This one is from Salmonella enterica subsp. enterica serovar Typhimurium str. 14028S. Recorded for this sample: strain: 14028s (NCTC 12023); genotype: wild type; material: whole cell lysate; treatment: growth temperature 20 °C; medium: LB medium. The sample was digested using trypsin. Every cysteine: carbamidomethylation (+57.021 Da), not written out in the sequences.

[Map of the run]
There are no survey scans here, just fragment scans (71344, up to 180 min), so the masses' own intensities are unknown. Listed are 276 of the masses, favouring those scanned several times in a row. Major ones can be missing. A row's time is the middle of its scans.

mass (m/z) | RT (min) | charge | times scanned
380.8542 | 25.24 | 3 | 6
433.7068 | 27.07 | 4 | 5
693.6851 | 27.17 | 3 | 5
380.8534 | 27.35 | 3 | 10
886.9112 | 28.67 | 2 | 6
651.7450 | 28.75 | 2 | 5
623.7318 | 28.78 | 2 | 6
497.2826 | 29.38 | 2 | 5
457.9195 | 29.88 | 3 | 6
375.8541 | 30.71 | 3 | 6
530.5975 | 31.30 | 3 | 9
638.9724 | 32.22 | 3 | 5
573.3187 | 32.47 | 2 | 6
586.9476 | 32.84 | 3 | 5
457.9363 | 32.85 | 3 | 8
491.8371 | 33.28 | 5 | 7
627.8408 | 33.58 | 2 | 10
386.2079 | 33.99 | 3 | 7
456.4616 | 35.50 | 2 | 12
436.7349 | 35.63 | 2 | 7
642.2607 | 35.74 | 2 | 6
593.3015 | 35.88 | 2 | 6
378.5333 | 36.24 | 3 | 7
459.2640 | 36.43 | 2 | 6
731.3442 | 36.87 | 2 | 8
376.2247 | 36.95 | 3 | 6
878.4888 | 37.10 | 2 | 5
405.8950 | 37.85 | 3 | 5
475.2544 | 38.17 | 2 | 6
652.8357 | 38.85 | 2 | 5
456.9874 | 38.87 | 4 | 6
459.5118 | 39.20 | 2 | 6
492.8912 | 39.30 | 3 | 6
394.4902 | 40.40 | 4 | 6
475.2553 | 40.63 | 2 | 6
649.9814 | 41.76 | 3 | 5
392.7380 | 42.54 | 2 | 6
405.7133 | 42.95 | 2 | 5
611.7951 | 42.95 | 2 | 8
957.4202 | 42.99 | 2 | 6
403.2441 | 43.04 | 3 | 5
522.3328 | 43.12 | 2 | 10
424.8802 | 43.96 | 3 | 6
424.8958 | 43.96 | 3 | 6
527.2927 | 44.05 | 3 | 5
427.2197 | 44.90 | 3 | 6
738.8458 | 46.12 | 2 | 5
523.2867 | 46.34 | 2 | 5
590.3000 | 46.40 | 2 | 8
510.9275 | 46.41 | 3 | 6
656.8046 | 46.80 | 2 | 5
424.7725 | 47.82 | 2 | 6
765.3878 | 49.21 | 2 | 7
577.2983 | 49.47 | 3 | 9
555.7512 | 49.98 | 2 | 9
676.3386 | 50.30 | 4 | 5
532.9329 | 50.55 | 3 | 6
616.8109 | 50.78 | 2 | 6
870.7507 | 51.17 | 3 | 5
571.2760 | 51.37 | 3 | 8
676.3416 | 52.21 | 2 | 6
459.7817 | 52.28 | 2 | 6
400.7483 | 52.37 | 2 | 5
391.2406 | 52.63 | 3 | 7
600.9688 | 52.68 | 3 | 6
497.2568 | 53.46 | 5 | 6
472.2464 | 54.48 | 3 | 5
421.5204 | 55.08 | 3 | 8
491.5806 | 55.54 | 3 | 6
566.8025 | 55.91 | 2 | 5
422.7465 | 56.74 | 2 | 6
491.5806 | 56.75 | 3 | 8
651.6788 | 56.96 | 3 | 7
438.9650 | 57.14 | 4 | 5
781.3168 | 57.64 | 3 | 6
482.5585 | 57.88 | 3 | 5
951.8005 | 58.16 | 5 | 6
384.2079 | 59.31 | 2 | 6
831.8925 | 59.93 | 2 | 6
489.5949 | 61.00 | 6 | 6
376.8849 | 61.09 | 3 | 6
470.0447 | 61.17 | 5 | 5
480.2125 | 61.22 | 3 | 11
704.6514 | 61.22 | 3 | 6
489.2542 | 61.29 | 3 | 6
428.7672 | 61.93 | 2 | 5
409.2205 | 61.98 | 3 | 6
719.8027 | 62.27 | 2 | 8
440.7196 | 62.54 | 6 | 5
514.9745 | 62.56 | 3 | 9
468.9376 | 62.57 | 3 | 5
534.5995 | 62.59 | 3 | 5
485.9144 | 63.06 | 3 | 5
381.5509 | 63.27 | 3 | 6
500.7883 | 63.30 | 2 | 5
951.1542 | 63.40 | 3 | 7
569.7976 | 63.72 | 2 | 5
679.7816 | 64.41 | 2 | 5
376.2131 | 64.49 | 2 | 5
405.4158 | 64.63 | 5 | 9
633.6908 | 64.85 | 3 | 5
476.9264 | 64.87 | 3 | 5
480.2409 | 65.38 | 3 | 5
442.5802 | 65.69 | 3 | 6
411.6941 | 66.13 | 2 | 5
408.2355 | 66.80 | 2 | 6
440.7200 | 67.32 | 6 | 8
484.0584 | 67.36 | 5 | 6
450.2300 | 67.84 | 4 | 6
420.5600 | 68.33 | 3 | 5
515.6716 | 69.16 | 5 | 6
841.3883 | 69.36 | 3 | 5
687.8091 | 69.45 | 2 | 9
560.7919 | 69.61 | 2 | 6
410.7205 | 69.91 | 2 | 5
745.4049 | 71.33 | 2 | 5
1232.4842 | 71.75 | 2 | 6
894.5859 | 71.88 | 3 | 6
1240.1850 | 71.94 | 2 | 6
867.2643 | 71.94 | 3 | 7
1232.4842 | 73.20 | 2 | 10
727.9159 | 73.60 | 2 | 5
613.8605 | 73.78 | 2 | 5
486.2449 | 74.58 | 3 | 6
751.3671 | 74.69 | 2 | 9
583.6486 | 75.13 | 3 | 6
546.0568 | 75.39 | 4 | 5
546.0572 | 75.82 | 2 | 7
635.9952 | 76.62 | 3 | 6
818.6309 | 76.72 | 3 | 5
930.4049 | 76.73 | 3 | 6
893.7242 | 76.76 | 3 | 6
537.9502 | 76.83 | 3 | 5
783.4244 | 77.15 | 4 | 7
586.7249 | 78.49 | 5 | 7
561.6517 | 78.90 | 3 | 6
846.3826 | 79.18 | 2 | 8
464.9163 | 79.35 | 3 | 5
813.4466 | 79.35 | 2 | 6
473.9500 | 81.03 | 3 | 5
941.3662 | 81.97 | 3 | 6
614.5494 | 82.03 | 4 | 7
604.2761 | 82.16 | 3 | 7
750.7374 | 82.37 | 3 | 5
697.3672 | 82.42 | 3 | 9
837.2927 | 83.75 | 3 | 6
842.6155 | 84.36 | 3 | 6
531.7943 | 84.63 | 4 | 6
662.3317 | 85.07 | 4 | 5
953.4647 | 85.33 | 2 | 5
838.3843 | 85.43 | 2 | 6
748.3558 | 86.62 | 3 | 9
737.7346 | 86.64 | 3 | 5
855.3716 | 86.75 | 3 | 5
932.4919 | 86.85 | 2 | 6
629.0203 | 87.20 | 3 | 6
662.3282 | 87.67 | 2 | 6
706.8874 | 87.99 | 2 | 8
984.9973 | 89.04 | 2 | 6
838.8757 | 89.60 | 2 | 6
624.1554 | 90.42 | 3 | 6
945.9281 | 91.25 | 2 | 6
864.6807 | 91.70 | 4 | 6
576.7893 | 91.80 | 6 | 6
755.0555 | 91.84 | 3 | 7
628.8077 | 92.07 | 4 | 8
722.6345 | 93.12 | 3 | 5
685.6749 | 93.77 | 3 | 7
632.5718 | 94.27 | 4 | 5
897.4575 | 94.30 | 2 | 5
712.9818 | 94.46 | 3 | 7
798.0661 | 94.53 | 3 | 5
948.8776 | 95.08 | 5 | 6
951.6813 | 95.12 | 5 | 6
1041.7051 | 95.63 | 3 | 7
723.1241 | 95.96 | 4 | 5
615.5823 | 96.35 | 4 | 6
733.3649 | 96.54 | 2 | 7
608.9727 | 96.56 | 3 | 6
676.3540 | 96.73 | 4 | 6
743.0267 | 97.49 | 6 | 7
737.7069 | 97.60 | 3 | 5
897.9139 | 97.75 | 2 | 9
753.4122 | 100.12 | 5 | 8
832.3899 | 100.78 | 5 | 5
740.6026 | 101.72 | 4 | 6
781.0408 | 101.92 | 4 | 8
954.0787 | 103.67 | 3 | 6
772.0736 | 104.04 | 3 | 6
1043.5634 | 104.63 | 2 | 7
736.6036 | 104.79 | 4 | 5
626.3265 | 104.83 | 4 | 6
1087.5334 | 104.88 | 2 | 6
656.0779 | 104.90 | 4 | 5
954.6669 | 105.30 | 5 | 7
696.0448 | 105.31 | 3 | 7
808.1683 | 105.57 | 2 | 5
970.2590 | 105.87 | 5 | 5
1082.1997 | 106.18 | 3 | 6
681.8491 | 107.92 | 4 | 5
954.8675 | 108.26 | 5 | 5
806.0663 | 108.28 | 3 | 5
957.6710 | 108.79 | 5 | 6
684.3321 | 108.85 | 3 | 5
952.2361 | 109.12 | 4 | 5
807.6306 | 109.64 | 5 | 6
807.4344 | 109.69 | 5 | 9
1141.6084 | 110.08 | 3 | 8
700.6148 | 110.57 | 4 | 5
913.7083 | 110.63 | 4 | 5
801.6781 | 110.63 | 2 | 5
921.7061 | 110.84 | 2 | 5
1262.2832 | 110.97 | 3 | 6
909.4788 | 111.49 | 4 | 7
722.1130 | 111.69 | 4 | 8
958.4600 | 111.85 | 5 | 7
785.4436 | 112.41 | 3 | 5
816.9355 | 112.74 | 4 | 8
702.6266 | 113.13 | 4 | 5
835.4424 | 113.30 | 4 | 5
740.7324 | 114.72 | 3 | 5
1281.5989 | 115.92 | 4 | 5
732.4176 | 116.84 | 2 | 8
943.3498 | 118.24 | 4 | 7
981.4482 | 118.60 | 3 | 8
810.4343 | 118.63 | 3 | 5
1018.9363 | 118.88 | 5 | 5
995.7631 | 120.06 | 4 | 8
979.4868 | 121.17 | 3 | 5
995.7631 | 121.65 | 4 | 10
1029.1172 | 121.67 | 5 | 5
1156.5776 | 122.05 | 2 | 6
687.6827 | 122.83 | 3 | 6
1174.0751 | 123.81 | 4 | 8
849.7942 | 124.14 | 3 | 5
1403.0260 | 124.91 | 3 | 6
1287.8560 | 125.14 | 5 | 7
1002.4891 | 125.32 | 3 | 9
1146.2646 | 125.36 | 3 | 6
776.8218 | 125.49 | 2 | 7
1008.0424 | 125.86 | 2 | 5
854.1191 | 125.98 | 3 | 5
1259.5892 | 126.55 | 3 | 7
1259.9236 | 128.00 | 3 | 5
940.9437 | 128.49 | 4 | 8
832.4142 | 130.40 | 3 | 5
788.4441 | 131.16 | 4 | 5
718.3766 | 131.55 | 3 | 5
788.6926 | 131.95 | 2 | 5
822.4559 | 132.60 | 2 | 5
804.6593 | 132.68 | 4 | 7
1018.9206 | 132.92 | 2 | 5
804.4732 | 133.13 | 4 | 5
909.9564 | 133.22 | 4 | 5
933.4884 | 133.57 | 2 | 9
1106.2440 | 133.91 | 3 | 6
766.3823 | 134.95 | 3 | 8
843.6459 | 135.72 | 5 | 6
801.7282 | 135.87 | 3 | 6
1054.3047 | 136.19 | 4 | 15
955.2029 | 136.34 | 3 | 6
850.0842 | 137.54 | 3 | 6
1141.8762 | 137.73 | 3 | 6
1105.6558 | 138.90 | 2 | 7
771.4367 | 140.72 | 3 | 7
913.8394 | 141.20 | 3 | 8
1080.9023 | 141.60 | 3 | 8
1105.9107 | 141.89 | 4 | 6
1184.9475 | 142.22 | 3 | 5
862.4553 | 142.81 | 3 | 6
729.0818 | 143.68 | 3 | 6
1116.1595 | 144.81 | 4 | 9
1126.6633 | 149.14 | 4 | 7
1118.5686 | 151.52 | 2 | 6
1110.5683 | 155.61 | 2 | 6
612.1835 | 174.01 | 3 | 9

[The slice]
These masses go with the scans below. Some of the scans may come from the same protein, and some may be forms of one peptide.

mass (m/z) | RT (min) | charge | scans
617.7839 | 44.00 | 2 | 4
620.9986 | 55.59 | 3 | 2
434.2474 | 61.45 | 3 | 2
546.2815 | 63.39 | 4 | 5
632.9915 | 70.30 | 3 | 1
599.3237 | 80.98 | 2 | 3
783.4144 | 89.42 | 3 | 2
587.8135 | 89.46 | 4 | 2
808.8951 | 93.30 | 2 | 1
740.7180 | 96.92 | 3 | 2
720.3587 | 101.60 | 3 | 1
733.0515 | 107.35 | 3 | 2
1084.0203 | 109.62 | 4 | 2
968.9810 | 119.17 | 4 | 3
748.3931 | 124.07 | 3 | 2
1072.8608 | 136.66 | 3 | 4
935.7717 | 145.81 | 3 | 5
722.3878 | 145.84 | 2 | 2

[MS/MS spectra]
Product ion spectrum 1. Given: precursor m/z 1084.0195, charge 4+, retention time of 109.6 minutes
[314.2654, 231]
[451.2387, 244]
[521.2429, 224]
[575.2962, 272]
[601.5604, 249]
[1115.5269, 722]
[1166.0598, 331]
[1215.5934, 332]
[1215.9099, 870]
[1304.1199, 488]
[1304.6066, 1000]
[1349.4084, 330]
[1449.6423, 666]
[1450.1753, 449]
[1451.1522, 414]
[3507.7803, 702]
Peak labels: 575.2962 = b4, 1115.5269 = y20++, 1166.0598 = y21++, 1215.9099 = y35+++, 1304.6066 = y24++, 1450.1753 = y27++
What it could be:
1. LFWQLPGVYSTAAGYAGGYTPN(+0.98)PTYREVCSGQTGHAEAVR | 40%
2. LFWQLPGVYSTAAGYAGGYTPNPTYREVCSGQ(+0.98)TGHAEAVR | 5%
Source protein: Peptide methionine sulfoxide reductase MsrA (msrA, Q8ZK71), if the peptide is right

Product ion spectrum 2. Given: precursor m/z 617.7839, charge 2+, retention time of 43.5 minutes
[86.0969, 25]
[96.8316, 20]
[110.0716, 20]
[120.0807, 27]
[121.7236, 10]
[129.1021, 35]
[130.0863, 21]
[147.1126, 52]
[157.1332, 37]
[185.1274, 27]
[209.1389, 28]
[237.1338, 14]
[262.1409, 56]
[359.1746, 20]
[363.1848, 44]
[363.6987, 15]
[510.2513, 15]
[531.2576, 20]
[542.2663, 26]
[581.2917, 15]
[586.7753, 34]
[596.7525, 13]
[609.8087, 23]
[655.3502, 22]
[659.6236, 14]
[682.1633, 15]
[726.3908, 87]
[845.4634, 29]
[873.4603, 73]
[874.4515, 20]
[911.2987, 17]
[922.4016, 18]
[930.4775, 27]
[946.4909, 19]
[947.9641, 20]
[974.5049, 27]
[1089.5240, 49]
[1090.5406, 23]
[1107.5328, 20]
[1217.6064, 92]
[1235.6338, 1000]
Peak labels: no ion series assigned
What it could be: no peptide assigned
Some peaks fit a peptide that may have been co-isolated: RQQEIAFTDK (2+), giving 147.1126 = y1, 262.1409 = y2, 363.1848 = y3, 542.2663 = b4, 581.2917 = y5, 655.3502 = b5, 726.3908 = b6, 873.4603 = b7, 974.5049 = b8

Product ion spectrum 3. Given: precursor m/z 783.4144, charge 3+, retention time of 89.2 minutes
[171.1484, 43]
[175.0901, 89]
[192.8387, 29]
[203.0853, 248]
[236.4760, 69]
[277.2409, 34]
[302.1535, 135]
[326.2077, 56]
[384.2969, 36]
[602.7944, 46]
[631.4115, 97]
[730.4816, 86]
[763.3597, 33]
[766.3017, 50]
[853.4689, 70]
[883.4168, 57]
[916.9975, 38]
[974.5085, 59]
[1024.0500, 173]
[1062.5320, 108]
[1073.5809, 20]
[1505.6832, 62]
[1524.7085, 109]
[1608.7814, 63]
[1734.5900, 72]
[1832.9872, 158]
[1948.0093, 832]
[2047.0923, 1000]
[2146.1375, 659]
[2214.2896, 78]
Peak labels: 175.0901 = a2, 203.0853 = b2, 302.1535 = b3, 631.4115 = y6, 730.4816 = y7, 916.9975 = y16++, 974.5085 = y17++, 1024.0500 = y18++, 1073.5809 = y19++, 1505.6832 = b13, 1832.9872 = y16, 1948.0093 = y17, 2047.0923 = y18, 2146.1375 = y19
What it could be:
1. AMVVDQFRDQEGEIVTGVVKK | 90%
Source protein: Transcription termination/antitermination protein NusA (nusA, P37430)

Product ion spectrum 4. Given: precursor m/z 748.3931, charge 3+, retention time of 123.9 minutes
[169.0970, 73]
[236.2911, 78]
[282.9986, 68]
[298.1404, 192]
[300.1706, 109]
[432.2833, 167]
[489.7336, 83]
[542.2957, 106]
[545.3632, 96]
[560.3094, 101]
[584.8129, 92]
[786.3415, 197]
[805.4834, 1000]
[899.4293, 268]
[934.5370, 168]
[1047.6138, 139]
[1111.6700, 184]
Peak labels: 169.0970 = int. PA, 298.1404 = int. PAE, 300.1706 = b2, 432.2833 = y4, 545.3632 = y5, 560.3094 = int. PYISV, 786.3415 = b6, 805.4834 = y7, 899.4293 = b7, 934.5370 = y8, 1047.6138 = y9
What it could be:
1. IWQQDDLPAELEPYISVVK | 90%
Source protein: Ribosomal RNA large subunit methyltransferase J (yhiR, A0A0F6B866)

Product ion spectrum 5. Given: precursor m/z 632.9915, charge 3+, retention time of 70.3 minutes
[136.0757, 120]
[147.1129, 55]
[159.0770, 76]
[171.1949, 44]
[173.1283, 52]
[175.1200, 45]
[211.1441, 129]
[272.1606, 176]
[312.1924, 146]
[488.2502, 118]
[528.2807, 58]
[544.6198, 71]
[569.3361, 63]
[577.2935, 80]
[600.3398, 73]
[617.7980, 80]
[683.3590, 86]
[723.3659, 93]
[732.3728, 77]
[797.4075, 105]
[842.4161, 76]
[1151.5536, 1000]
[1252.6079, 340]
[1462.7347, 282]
Peak labels: 136.0757 = immonium Y, 159.0770 = b2, 175.1200 = y1, 211.1441 = int. PL, 272.1606 = b3, 312.1924 = int. PLT, 617.7980 = y12-H2O++, 683.3590 = y7, 723.3659 = y14-NH3++, 797.4075 = y8, 1151.5536 = y11, 1252.6079 = y12, 1462.7347 = y14
What it could be:
1. SAIYPLTPEQNAAAHASR | 90%
Source protein: Peptide methionine sulfoxide reductase MsrA (msrA, Q8ZK71)

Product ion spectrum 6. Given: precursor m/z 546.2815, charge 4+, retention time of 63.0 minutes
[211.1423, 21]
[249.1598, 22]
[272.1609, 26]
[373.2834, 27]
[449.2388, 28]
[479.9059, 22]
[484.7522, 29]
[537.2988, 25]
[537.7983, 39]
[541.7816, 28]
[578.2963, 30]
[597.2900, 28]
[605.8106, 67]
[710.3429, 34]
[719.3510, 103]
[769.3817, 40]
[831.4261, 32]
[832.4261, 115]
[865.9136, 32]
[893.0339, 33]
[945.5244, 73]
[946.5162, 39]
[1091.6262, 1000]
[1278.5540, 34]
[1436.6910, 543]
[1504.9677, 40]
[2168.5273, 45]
Peak labels: 272.1609 = b3, 449.2388 = y8++, 484.7522 = y9++, 541.7816 = y10++, 597.2900 = y11-NH3++, 605.8106 = y11++, 710.3429 = y13-NH3++, 769.3817 = y14++, 1436.6910 = y13
What it could be:
1. SAIYPLTPEQNAAAHASRER | 90%
Source protein: Peptide methionine sulfoxide reductase MsrA (msrA, Q8ZK71)

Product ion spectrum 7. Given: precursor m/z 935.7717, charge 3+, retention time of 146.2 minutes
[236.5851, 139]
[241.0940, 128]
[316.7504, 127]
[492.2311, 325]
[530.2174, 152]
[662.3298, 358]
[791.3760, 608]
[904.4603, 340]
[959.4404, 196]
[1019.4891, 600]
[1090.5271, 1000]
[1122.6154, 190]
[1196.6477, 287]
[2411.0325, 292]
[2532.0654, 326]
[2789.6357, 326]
Peak labels: 492.2311 = y4, 662.3298 = y6, 791.3760 = y7, 904.4603 = y8, 959.4404 = b9, 1019.4891 = y9, 1090.5271 = y10
What it could be:
1. GVCTLEDLADQGIDDLADIEGLTDEK | 90%
Source protein: Transcription termination/antitermination protein NusA (nusA, P37430)

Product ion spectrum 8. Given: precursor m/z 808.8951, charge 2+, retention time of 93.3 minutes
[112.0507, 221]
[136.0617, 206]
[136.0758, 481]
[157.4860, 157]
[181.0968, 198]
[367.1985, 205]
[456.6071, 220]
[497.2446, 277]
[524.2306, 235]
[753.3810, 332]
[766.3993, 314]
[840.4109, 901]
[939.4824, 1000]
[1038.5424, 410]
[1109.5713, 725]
Peak labels: 136.0758 = immonium Y, 367.1985 = y3, 753.3810 = y7, 840.4109 = y8, 939.4824 = y9, 1038.5424 = y10, 1109.5713 = y11
What it could be:
1. TDYQAVVSGISEGYK | 90%
Source protein: Ribosomal RNA large subunit methyltransferase J (yhiR, A0A0F6B866)

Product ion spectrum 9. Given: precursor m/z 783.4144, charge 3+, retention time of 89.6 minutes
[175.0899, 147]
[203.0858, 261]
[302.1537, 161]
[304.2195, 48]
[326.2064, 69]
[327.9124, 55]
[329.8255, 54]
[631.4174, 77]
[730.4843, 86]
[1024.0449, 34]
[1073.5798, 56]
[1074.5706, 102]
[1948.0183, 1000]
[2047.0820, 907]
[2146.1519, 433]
Same precursor as scan 3 and at about the same time. The peaks in common include scan 3's b3, y6, y7, y17, y18, y18++, y19 and y19++.
Peak labels: 175.0899 = a2, 203.0858 = b2, 302.1537 = b3, 631.4174 = y6, 730.4843 = y7, 1024.0449 = y18++, 1073.5798 = y19++, 1948.0183 = y17, 2047.0820 = y18, 2146.1519 = y19
What it could be:
1. AMVVDQFRDQEGEIVTGVVKK | 90%
Source protein: Transcription termination/antitermination protein NusA (nusA, P37430)

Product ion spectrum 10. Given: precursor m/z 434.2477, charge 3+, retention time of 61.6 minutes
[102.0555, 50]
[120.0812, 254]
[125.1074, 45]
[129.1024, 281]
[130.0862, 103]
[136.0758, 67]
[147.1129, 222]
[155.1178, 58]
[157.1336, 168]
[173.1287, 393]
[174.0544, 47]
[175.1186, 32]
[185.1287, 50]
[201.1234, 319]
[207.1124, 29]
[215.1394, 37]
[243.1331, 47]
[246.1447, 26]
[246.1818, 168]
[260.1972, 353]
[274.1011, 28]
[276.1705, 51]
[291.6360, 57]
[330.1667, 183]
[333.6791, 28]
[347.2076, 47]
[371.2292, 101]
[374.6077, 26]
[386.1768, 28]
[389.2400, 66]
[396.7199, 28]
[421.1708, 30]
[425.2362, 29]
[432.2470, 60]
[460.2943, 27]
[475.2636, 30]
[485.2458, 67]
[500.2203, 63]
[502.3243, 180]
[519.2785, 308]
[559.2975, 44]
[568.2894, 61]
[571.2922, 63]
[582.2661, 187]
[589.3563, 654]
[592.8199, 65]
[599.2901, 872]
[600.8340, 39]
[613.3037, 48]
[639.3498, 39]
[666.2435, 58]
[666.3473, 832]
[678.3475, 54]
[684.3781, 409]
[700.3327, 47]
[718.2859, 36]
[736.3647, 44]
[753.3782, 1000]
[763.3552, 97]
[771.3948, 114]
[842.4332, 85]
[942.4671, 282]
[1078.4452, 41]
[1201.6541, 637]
Peak labels: 102.0555 = immonium E, 129.1024 = y1-H2O, 130.0862 = y1-NH3, 147.1129 = y1, 260.1972 = y2, 291.6360 = b5-NH3++, 330.1667 = int. SLE, 371.2292 = y3-H2O, 386.1768 = int. NRD, 389.2400 = y3, 485.2458 = b4, 500.2203 = int. NRDN, 502.3243 = y4, 571.2922 = a5, 582.2661 = b5-NH3, 589.3563 = y5, 592.8199 = y10-NH3++, 599.2901 = b5, 1201.6541 = y10
What it could be:
1. VNRDNISLEIK | 99%
Source protein: Transcription termination/antitermination protein NusA (nusA, P37430)

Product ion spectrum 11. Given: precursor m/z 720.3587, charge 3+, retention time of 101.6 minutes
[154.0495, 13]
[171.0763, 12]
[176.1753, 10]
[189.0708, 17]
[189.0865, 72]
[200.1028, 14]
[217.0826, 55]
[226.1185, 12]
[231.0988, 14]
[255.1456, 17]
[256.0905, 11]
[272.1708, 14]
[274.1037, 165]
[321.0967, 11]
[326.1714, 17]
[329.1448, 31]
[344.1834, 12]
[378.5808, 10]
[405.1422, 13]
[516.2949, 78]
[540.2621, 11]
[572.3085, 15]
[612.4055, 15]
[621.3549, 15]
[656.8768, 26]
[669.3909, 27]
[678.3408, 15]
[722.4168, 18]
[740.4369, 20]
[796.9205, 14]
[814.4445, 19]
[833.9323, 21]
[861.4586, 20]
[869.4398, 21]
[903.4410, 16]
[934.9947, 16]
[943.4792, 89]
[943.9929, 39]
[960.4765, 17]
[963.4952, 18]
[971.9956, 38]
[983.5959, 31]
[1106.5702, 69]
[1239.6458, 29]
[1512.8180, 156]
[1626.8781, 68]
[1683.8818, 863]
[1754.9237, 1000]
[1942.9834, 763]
Peak labels: 189.0708 = int. GM, 189.0865 = a2, 217.0826 = b2, 255.1456 = y2-NH3, 256.0905 = b3-H2O, 272.1708 = y2, 274.1037 = b3, 405.1422 = b4, 516.2949 = y4, 621.3549 = y10++, 656.8768 = y11++, 833.9323 = y15-NH3++, 869.4398 = y16-NH3++, 943.4792 = y17++, 971.9956 = y18++, 1512.8180 = y13, 1626.8781 = y14, 1683.8818 = y15, 1754.9237 = y16, 1942.9834 = y18
What it could be:
1. SEGMAGNAEAVILREDMLPR | 99%
Source protein: Transcription termination/antitermination protein NusA (nusA, P37430)

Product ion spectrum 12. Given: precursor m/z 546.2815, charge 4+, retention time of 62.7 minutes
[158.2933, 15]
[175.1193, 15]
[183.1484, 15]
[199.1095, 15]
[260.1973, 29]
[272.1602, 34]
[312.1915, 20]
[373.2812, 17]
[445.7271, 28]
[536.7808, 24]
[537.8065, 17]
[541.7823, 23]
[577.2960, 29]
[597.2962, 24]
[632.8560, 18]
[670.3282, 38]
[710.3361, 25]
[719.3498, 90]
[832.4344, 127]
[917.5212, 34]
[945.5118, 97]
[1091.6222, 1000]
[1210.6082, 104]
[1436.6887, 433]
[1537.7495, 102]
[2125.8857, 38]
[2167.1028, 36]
Same precursor as scan 6 and at about the same time. Recurring here: scan 6's b3, y10++ and y13.
Peak labels: 175.1193 = y1, 272.1602 = b3, 312.1915 = int. PLT, 541.7823 = y10++, 597.2962 = y11-NH3++, 670.3282 = y12++, 710.3361 = y13-NH3++, 1210.6082 = y11, 1436.6887 = y13, 1537.7495 = y14
What it could be:
1. SAIYPLTPEQNAAAHASRER | 90%
Source protein: Peptide methionine sulfoxide reductase MsrA (msrA, Q8ZK71)

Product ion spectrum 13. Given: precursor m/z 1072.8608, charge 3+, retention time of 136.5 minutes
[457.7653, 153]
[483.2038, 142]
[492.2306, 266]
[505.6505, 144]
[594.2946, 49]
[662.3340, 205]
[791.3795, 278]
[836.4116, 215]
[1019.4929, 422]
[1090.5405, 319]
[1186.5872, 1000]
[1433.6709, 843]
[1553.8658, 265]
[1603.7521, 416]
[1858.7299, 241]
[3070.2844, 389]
Relative to scan 7, this peptide measures about 411.27 Da heavier. Recurring here: that scan's y4, y6, y7, y9 and y10.
Peak labels: 492.2306 = y4, 662.3340 = y6, 791.3795 = y7, 1019.4929 = y9, 1090.5405 = y10, 1186.5872 = b11, 1433.6709 = y13, 1603.7521 = y15
What it could be:
1. LAARGVCTLEDLADQGIDDLADIEGLTDEK | 90%
Source protein: Transcription termination/antitermination protein NusA (nusA, P37430)

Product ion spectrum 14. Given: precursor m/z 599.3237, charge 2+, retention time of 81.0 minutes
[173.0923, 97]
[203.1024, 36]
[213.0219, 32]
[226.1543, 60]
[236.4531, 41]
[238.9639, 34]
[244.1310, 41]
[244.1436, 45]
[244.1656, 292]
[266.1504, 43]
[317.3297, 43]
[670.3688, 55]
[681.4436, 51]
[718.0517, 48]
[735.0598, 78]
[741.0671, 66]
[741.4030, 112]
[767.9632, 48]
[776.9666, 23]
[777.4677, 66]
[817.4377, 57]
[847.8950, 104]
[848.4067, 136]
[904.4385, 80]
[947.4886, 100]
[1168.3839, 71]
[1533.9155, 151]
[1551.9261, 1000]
Peak labels: no ion series assigned
What it could be: unknown

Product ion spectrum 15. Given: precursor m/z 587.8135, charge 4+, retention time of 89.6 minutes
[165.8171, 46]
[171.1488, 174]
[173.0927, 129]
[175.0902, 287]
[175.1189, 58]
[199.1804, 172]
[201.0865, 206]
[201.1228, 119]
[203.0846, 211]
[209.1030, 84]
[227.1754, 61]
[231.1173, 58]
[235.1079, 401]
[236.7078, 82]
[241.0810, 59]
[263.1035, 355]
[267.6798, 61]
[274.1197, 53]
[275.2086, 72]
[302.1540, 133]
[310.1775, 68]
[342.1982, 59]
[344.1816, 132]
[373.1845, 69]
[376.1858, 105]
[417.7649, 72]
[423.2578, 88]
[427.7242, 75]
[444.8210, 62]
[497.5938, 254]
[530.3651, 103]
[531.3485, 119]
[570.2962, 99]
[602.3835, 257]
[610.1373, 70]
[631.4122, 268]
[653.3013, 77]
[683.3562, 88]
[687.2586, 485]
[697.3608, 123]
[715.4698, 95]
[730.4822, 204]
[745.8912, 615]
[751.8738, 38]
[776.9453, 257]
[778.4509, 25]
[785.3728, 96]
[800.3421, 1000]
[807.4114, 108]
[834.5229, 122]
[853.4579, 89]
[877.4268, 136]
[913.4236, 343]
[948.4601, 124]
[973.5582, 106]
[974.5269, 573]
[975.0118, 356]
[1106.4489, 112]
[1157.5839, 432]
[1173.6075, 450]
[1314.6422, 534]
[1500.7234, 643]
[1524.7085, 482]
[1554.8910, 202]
The same neutral mass as scan 3, in a different charge state and at about the same time. Recurring here: that scan's b2, b3, y6 and y7.
Peak labels: 175.0902 = a2, 203.0846 = b2, 275.2086 = y2, 302.1540 = b3, 530.3651 = y5, 631.4122 = y6, 730.4822 = y7
What it could be:
1. AMVVDQFRDQEGEIVTGVVKK | 90%
Source protein: Transcription termination/antitermination protein NusA (nusA, P37430)
Probable co-eluting peptide: AEEEIAALISK (2+), giving 201.0865 = b2, 531.3485 = y5, 602.3835 = y6, 715.4698 = y7, 973.5582 = y9

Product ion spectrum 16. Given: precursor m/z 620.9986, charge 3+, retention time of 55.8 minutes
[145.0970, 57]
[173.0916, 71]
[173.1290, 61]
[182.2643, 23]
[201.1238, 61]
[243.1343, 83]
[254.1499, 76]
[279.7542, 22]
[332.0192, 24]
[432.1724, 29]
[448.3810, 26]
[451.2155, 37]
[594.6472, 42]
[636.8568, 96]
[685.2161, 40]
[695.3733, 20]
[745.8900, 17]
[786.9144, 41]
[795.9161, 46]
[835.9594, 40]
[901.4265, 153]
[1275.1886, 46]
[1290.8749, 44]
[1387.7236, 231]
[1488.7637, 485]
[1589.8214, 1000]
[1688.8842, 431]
Peak labels: 145.0970 = a2, 173.0916 = b2, 201.1238 = y2-NH3, 254.1499 = b3-H2O, 432.1724 = int. TTDN, 636.8568 = y13++, 1387.7236 = y14, 1488.7637 = y15, 1589.8214 = y16, 1688.8842 = y17
What it could be:
1. ATVTTDNVAALRQGTSGAK | 90%
Source protein: TraT complement resistance protein (traT, A0A0F6AWA9)

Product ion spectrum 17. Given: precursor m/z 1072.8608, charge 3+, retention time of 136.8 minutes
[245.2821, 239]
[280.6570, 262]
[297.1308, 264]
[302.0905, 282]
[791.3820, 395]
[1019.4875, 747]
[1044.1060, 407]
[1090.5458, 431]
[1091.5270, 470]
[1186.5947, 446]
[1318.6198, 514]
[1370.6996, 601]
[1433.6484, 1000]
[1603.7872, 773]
Same precursor as scan 13 and at about the same time. Recurring here: scan 13's b11, y7, y9, y10 and y13.
Peak labels: 791.3820 = y7, 1019.4875 = y9, 1090.5458 = y10, 1186.5947 = b11, 1318.6198 = y12, 1370.6996 = b13, 1433.6484 = y13, 1603.7872 = y15
What it could be:
1. LAARGVCTLEDLADQGIDDLADIEGLTDEK | 90%
Source protein: Transcription termination/antitermination protein NusA (nusA, P37430)

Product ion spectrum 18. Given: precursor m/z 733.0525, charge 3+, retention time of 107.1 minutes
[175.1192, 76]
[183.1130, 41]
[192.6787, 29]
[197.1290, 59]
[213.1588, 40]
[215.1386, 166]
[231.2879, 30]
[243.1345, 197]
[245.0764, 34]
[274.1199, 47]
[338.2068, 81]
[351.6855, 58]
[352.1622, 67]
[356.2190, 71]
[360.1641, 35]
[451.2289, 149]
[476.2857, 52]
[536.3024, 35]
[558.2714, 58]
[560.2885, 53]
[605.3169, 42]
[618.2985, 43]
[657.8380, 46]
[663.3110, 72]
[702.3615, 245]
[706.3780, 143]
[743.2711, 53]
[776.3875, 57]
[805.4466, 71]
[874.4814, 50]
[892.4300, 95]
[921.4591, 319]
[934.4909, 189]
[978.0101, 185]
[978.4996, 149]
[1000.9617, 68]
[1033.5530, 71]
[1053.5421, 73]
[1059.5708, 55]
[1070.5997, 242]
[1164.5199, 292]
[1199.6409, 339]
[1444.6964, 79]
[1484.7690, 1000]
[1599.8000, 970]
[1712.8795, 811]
Peak labels: 175.1192 = y1, 215.1386 = a2, 243.1345 = b2, 245.0764 = int. DE, 338.2068 = b3-H2O, 356.2190 = b3, 657.8380 = y11++, 921.4591 = y16++, 978.0101 = y17++, 1070.5997 = y9, 1199.6409 = y10, 1484.7690 = y13, 1599.8000 = y14, 1712.8795 = y15
What it could be:
1. ELLEIDGLDEPTVEALRER | 99%
Source protein: Transcription termination/antitermination protein NusA (nusA, P37430)
Probable co-eluting peptide: DVHVPDIGSDEVEVTEVMVK (3+), giving 352.1622 = b3, 451.2289 = b4, 663.3110 = b6, 706.3780 = y6, 805.4466 = y7, 934.4909 = y8, 1164.5199 = b11

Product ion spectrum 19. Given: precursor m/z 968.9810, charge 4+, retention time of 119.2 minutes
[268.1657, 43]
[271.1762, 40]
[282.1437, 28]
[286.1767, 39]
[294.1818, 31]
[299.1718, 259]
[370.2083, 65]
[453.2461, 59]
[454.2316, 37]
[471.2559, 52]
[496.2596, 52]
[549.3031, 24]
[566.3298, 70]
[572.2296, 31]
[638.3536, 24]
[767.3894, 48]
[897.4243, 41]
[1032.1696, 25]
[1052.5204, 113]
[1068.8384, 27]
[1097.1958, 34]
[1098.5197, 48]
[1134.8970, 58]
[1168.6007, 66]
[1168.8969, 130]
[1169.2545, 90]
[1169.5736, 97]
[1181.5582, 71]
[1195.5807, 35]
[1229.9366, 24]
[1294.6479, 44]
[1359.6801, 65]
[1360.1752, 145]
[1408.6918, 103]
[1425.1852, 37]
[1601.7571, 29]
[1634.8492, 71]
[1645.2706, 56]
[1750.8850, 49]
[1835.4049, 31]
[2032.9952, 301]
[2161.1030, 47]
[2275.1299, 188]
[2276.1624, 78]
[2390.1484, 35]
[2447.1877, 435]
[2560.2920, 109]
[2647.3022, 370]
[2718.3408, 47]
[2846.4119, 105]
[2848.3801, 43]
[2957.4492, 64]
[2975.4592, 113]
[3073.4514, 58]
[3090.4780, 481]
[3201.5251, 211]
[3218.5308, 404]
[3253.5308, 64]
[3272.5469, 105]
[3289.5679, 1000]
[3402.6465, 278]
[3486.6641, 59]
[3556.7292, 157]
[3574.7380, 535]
Peak labels: 268.1657 = int. LAT-H2O, 271.1762 = a3, 282.1437 = b3-NH3, 286.1767 = int. LAT, 294.1818 = y2, 299.1718 = b3, 370.2083 = b4, 453.2461 = b5-H2O, 454.2316 = b5-NH3, 471.2559 = b5, 496.2596 = y4, 566.3298 = b6-H2O, 638.3536 = b7-NH3, 767.3894 = y6, 1052.5204 = y9, 1097.1958 = y30+++, 1134.8970 = y31+++, 1181.5582 = y10, 1195.5807 = y21++, 1229.9366 = y34+++, 1294.6479 = y11, 1359.6801 = y25++, 1360.1752 = y25++ isotope, 1408.6918 = y12, 1634.8492 = y14, 1645.2706 = y30++, 1835.4049 = y34-H2O++, 2032.9952 = y18, 2161.1030 = y19, 2275.1299 = y20, 2390.1484 = y21, 2447.1877 = y22, 2560.2920 = y23, 2647.3022 = y24, 2718.3408 = y25, 2957.4492 = y27-H2O, 2975.4592 = y27, 3073.4514 = y28-NH3, 3090.4780 = y28, 3201.5251 = y29-NH3, 3218.5308 = y29, 3272.5469 = y30-NH3, 3289.5679 = y30, 3402.6465 = y31, 3486.6641 = y32-NH3, 3556.7292 = y33-H2O, 3574.7380 = y33
What it could be:
1. NALATLAQDQEASLGDNKPADDLLNLEGLDRDMAFK | 99%
Source protein: Transcription termination/antitermination protein NusA (nusA, P37430)

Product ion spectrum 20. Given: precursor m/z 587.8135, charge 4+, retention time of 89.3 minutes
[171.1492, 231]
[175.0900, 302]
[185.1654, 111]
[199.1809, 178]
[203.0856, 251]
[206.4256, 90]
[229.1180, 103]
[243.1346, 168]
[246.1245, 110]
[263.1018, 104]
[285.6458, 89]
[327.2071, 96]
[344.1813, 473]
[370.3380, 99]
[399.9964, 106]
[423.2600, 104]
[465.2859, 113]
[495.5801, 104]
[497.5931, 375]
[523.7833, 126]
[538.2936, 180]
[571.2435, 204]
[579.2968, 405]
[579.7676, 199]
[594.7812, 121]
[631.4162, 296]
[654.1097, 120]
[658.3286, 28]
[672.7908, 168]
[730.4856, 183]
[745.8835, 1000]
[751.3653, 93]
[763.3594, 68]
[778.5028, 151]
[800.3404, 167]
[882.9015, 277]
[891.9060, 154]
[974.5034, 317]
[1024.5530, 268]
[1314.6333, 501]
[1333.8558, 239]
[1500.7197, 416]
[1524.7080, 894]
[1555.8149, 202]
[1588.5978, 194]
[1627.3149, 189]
The same precursor as scan 15 and at about the same time. Shared peaks include that scan's b2, y6 and y7.
Peak labels: 175.0900 = a2, 203.0856 = b2, 631.4162 = y6, 730.4856 = y7, 974.5034 = y17++
What it could be:
1. AMVVDQFRDQEGEIVTGVVKK | 60%
Source protein: Transcription termination/antitermination protein NusA (nusA, P37430), if the peptide is right

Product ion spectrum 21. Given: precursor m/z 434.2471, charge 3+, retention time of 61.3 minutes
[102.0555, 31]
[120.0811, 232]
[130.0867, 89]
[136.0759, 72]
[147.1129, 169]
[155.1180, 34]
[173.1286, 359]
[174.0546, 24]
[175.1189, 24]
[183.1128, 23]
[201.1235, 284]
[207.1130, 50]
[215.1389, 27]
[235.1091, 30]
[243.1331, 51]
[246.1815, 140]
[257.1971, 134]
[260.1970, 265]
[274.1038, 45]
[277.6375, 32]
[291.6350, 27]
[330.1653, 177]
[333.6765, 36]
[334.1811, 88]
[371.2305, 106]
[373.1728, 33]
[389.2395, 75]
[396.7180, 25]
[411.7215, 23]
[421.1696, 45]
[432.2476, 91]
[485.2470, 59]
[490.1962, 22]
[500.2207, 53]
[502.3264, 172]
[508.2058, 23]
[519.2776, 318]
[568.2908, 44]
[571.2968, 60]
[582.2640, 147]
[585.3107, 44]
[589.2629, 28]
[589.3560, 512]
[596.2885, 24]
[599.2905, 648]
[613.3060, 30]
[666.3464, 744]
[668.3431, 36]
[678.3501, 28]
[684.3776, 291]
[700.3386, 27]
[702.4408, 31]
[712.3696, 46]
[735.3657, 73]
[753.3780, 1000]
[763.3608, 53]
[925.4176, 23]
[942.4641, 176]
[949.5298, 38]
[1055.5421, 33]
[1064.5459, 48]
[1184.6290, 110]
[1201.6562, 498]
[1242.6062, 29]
Same precursor as scan 10 and at about the same time. The peaks in common include scan 10's b4, b5, y1, y2, y3, y4, y5 and y10.
Peak labels: 102.0555 = immonium E, 130.0867 = y1-NH3, 147.1129 = y1, 260.1970 = y2, 291.6350 = b5-NH3++, 330.1653 = int. SLE, 371.2305 = y3-H2O, 389.2395 = y3, 485.2470 = b4, 500.2207 = int. NRDN, 502.3264 = y4, 571.2968 = a5, 582.2640 = b5-NH3, 589.3560 = y5, 599.2905 = b5, 684.3776 = a6, 702.4408 = y6, 712.3696 = b6, 1184.6290 = y10-NH3, 1201.6562 = y10
What it could be:
1. VNRDNISLEIK | 99%
Source protein: Transcription termination/antitermination protein NusA (nusA, P37430)

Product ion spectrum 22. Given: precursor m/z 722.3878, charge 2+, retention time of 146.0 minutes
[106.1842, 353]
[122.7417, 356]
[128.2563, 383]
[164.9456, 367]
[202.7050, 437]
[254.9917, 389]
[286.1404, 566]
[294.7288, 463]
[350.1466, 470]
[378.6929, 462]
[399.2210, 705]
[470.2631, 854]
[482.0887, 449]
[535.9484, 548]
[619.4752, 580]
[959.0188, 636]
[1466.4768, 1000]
Peak labels: no ion series assigned
What it could be: unknown

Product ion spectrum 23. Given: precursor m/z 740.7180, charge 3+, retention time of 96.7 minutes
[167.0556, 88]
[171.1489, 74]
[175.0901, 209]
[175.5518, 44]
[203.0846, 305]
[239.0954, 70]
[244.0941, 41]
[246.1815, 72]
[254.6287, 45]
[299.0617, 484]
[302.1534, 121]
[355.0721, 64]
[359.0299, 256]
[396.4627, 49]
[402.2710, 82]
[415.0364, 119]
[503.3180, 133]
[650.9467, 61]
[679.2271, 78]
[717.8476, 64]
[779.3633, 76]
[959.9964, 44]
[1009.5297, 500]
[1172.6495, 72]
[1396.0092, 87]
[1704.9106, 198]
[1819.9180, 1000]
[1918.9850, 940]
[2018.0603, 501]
Compared with scan 3, the neutral mass is about 128.09 Da lighter. The peaks in common include that scan's b2 and b3. Shifted by that mass, divided by the ion's charge: that scan's y6 to 503.3180 (y5 here), y17 to 1819.9180 (y16 here), y18 to 1918.9850 (y17 here), y18++ to 959.9964 (y17++ here), y19 to 2018.0603 (y18 here).
Peak labels: 175.0901 = a2, 203.0846 = b2, 244.0941 = int. DQ, 246.1815 = y2, 302.1534 = b3, 402.2710 = y4, 503.3180 = y5, 959.9964 = y17++, 1009.5297 = y18++, 1819.9180 = y16, 1918.9850 = y17, 2018.0603 = y18
What it could be:
1. AMVVDQFRDQEGEIVTGVVK | 90%
Source protein: Transcription termination/antitermination protein NusA (nusA, P37430)

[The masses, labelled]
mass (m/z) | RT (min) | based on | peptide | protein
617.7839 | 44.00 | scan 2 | unknown | -
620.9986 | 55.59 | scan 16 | ATVTTDNVAALRQGTSGAK | traT
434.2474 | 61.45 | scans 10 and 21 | VNRDNISLEIK | nusA
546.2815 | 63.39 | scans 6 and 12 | SAIYPLTPEQNAAAHASRER | msrA
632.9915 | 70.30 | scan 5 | SAIYPLTPEQNAAAHASR | msrA
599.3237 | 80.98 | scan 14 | unknown | -
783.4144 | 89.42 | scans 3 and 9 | AMVVDQFRDQEGEIVTGVVKK | nusA
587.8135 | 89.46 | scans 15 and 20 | AMVVDQFRDQEGEIVTGVVKK | nusA
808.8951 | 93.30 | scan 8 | TDYQAVVSGISEGYK | yhiR
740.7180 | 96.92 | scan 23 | AMVVDQFRDQEGEIVTGVVK | nusA
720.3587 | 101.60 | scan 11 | SEGMAGNAEAVILREDMLPR | nusA
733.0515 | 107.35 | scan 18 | ELLEIDGLDEPTVEALRER | nusA
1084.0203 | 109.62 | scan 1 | LFWQLPGVYSTAAGYAGGYTPN(+0.98)PTYREVCSGQTGHAEAVR (only a guess) | msrA, if the peptide is right
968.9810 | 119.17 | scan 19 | NALATLAQDQEASLGDNKPADDLLNLEGLDRDMAFK | nusA
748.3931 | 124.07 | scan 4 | IWQQDDLPAELEPYISVVK | yhiR
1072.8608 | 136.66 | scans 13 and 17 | LAARGVCTLEDLADQGIDDLADIEGLTDEK | nusA
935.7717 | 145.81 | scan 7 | GVCTLEDLADQGIDDLADIEGLTDEK | nusA
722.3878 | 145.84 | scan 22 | unknown | -

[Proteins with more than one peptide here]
- Scans 3, 7, 9, 10, 11, 13, 15, 17, 18, 19, 21 and 23: 8 peptides of Transcription termination/antitermination protein NusA (nusA, P37430). These scans cover residues 124-175, 396-414 and 417-482 of its 500 residues. Scan 20 may belong here too.
- Scans 4 and 8: 2 peptides of Ribosomal RNA large subunit methyltransferase J (yhiR, A0A0F6B866). These scans cover residues 68-86 and 171-185 of its 280 residues.
- Scans 5, 6 and 12: 2 peptides of Peptide methionine sulfoxide reductase MsrA (msrA, Q8ZK71). These scans cover residues 137-156 of its 212 residues. Scan 1 may belong here too.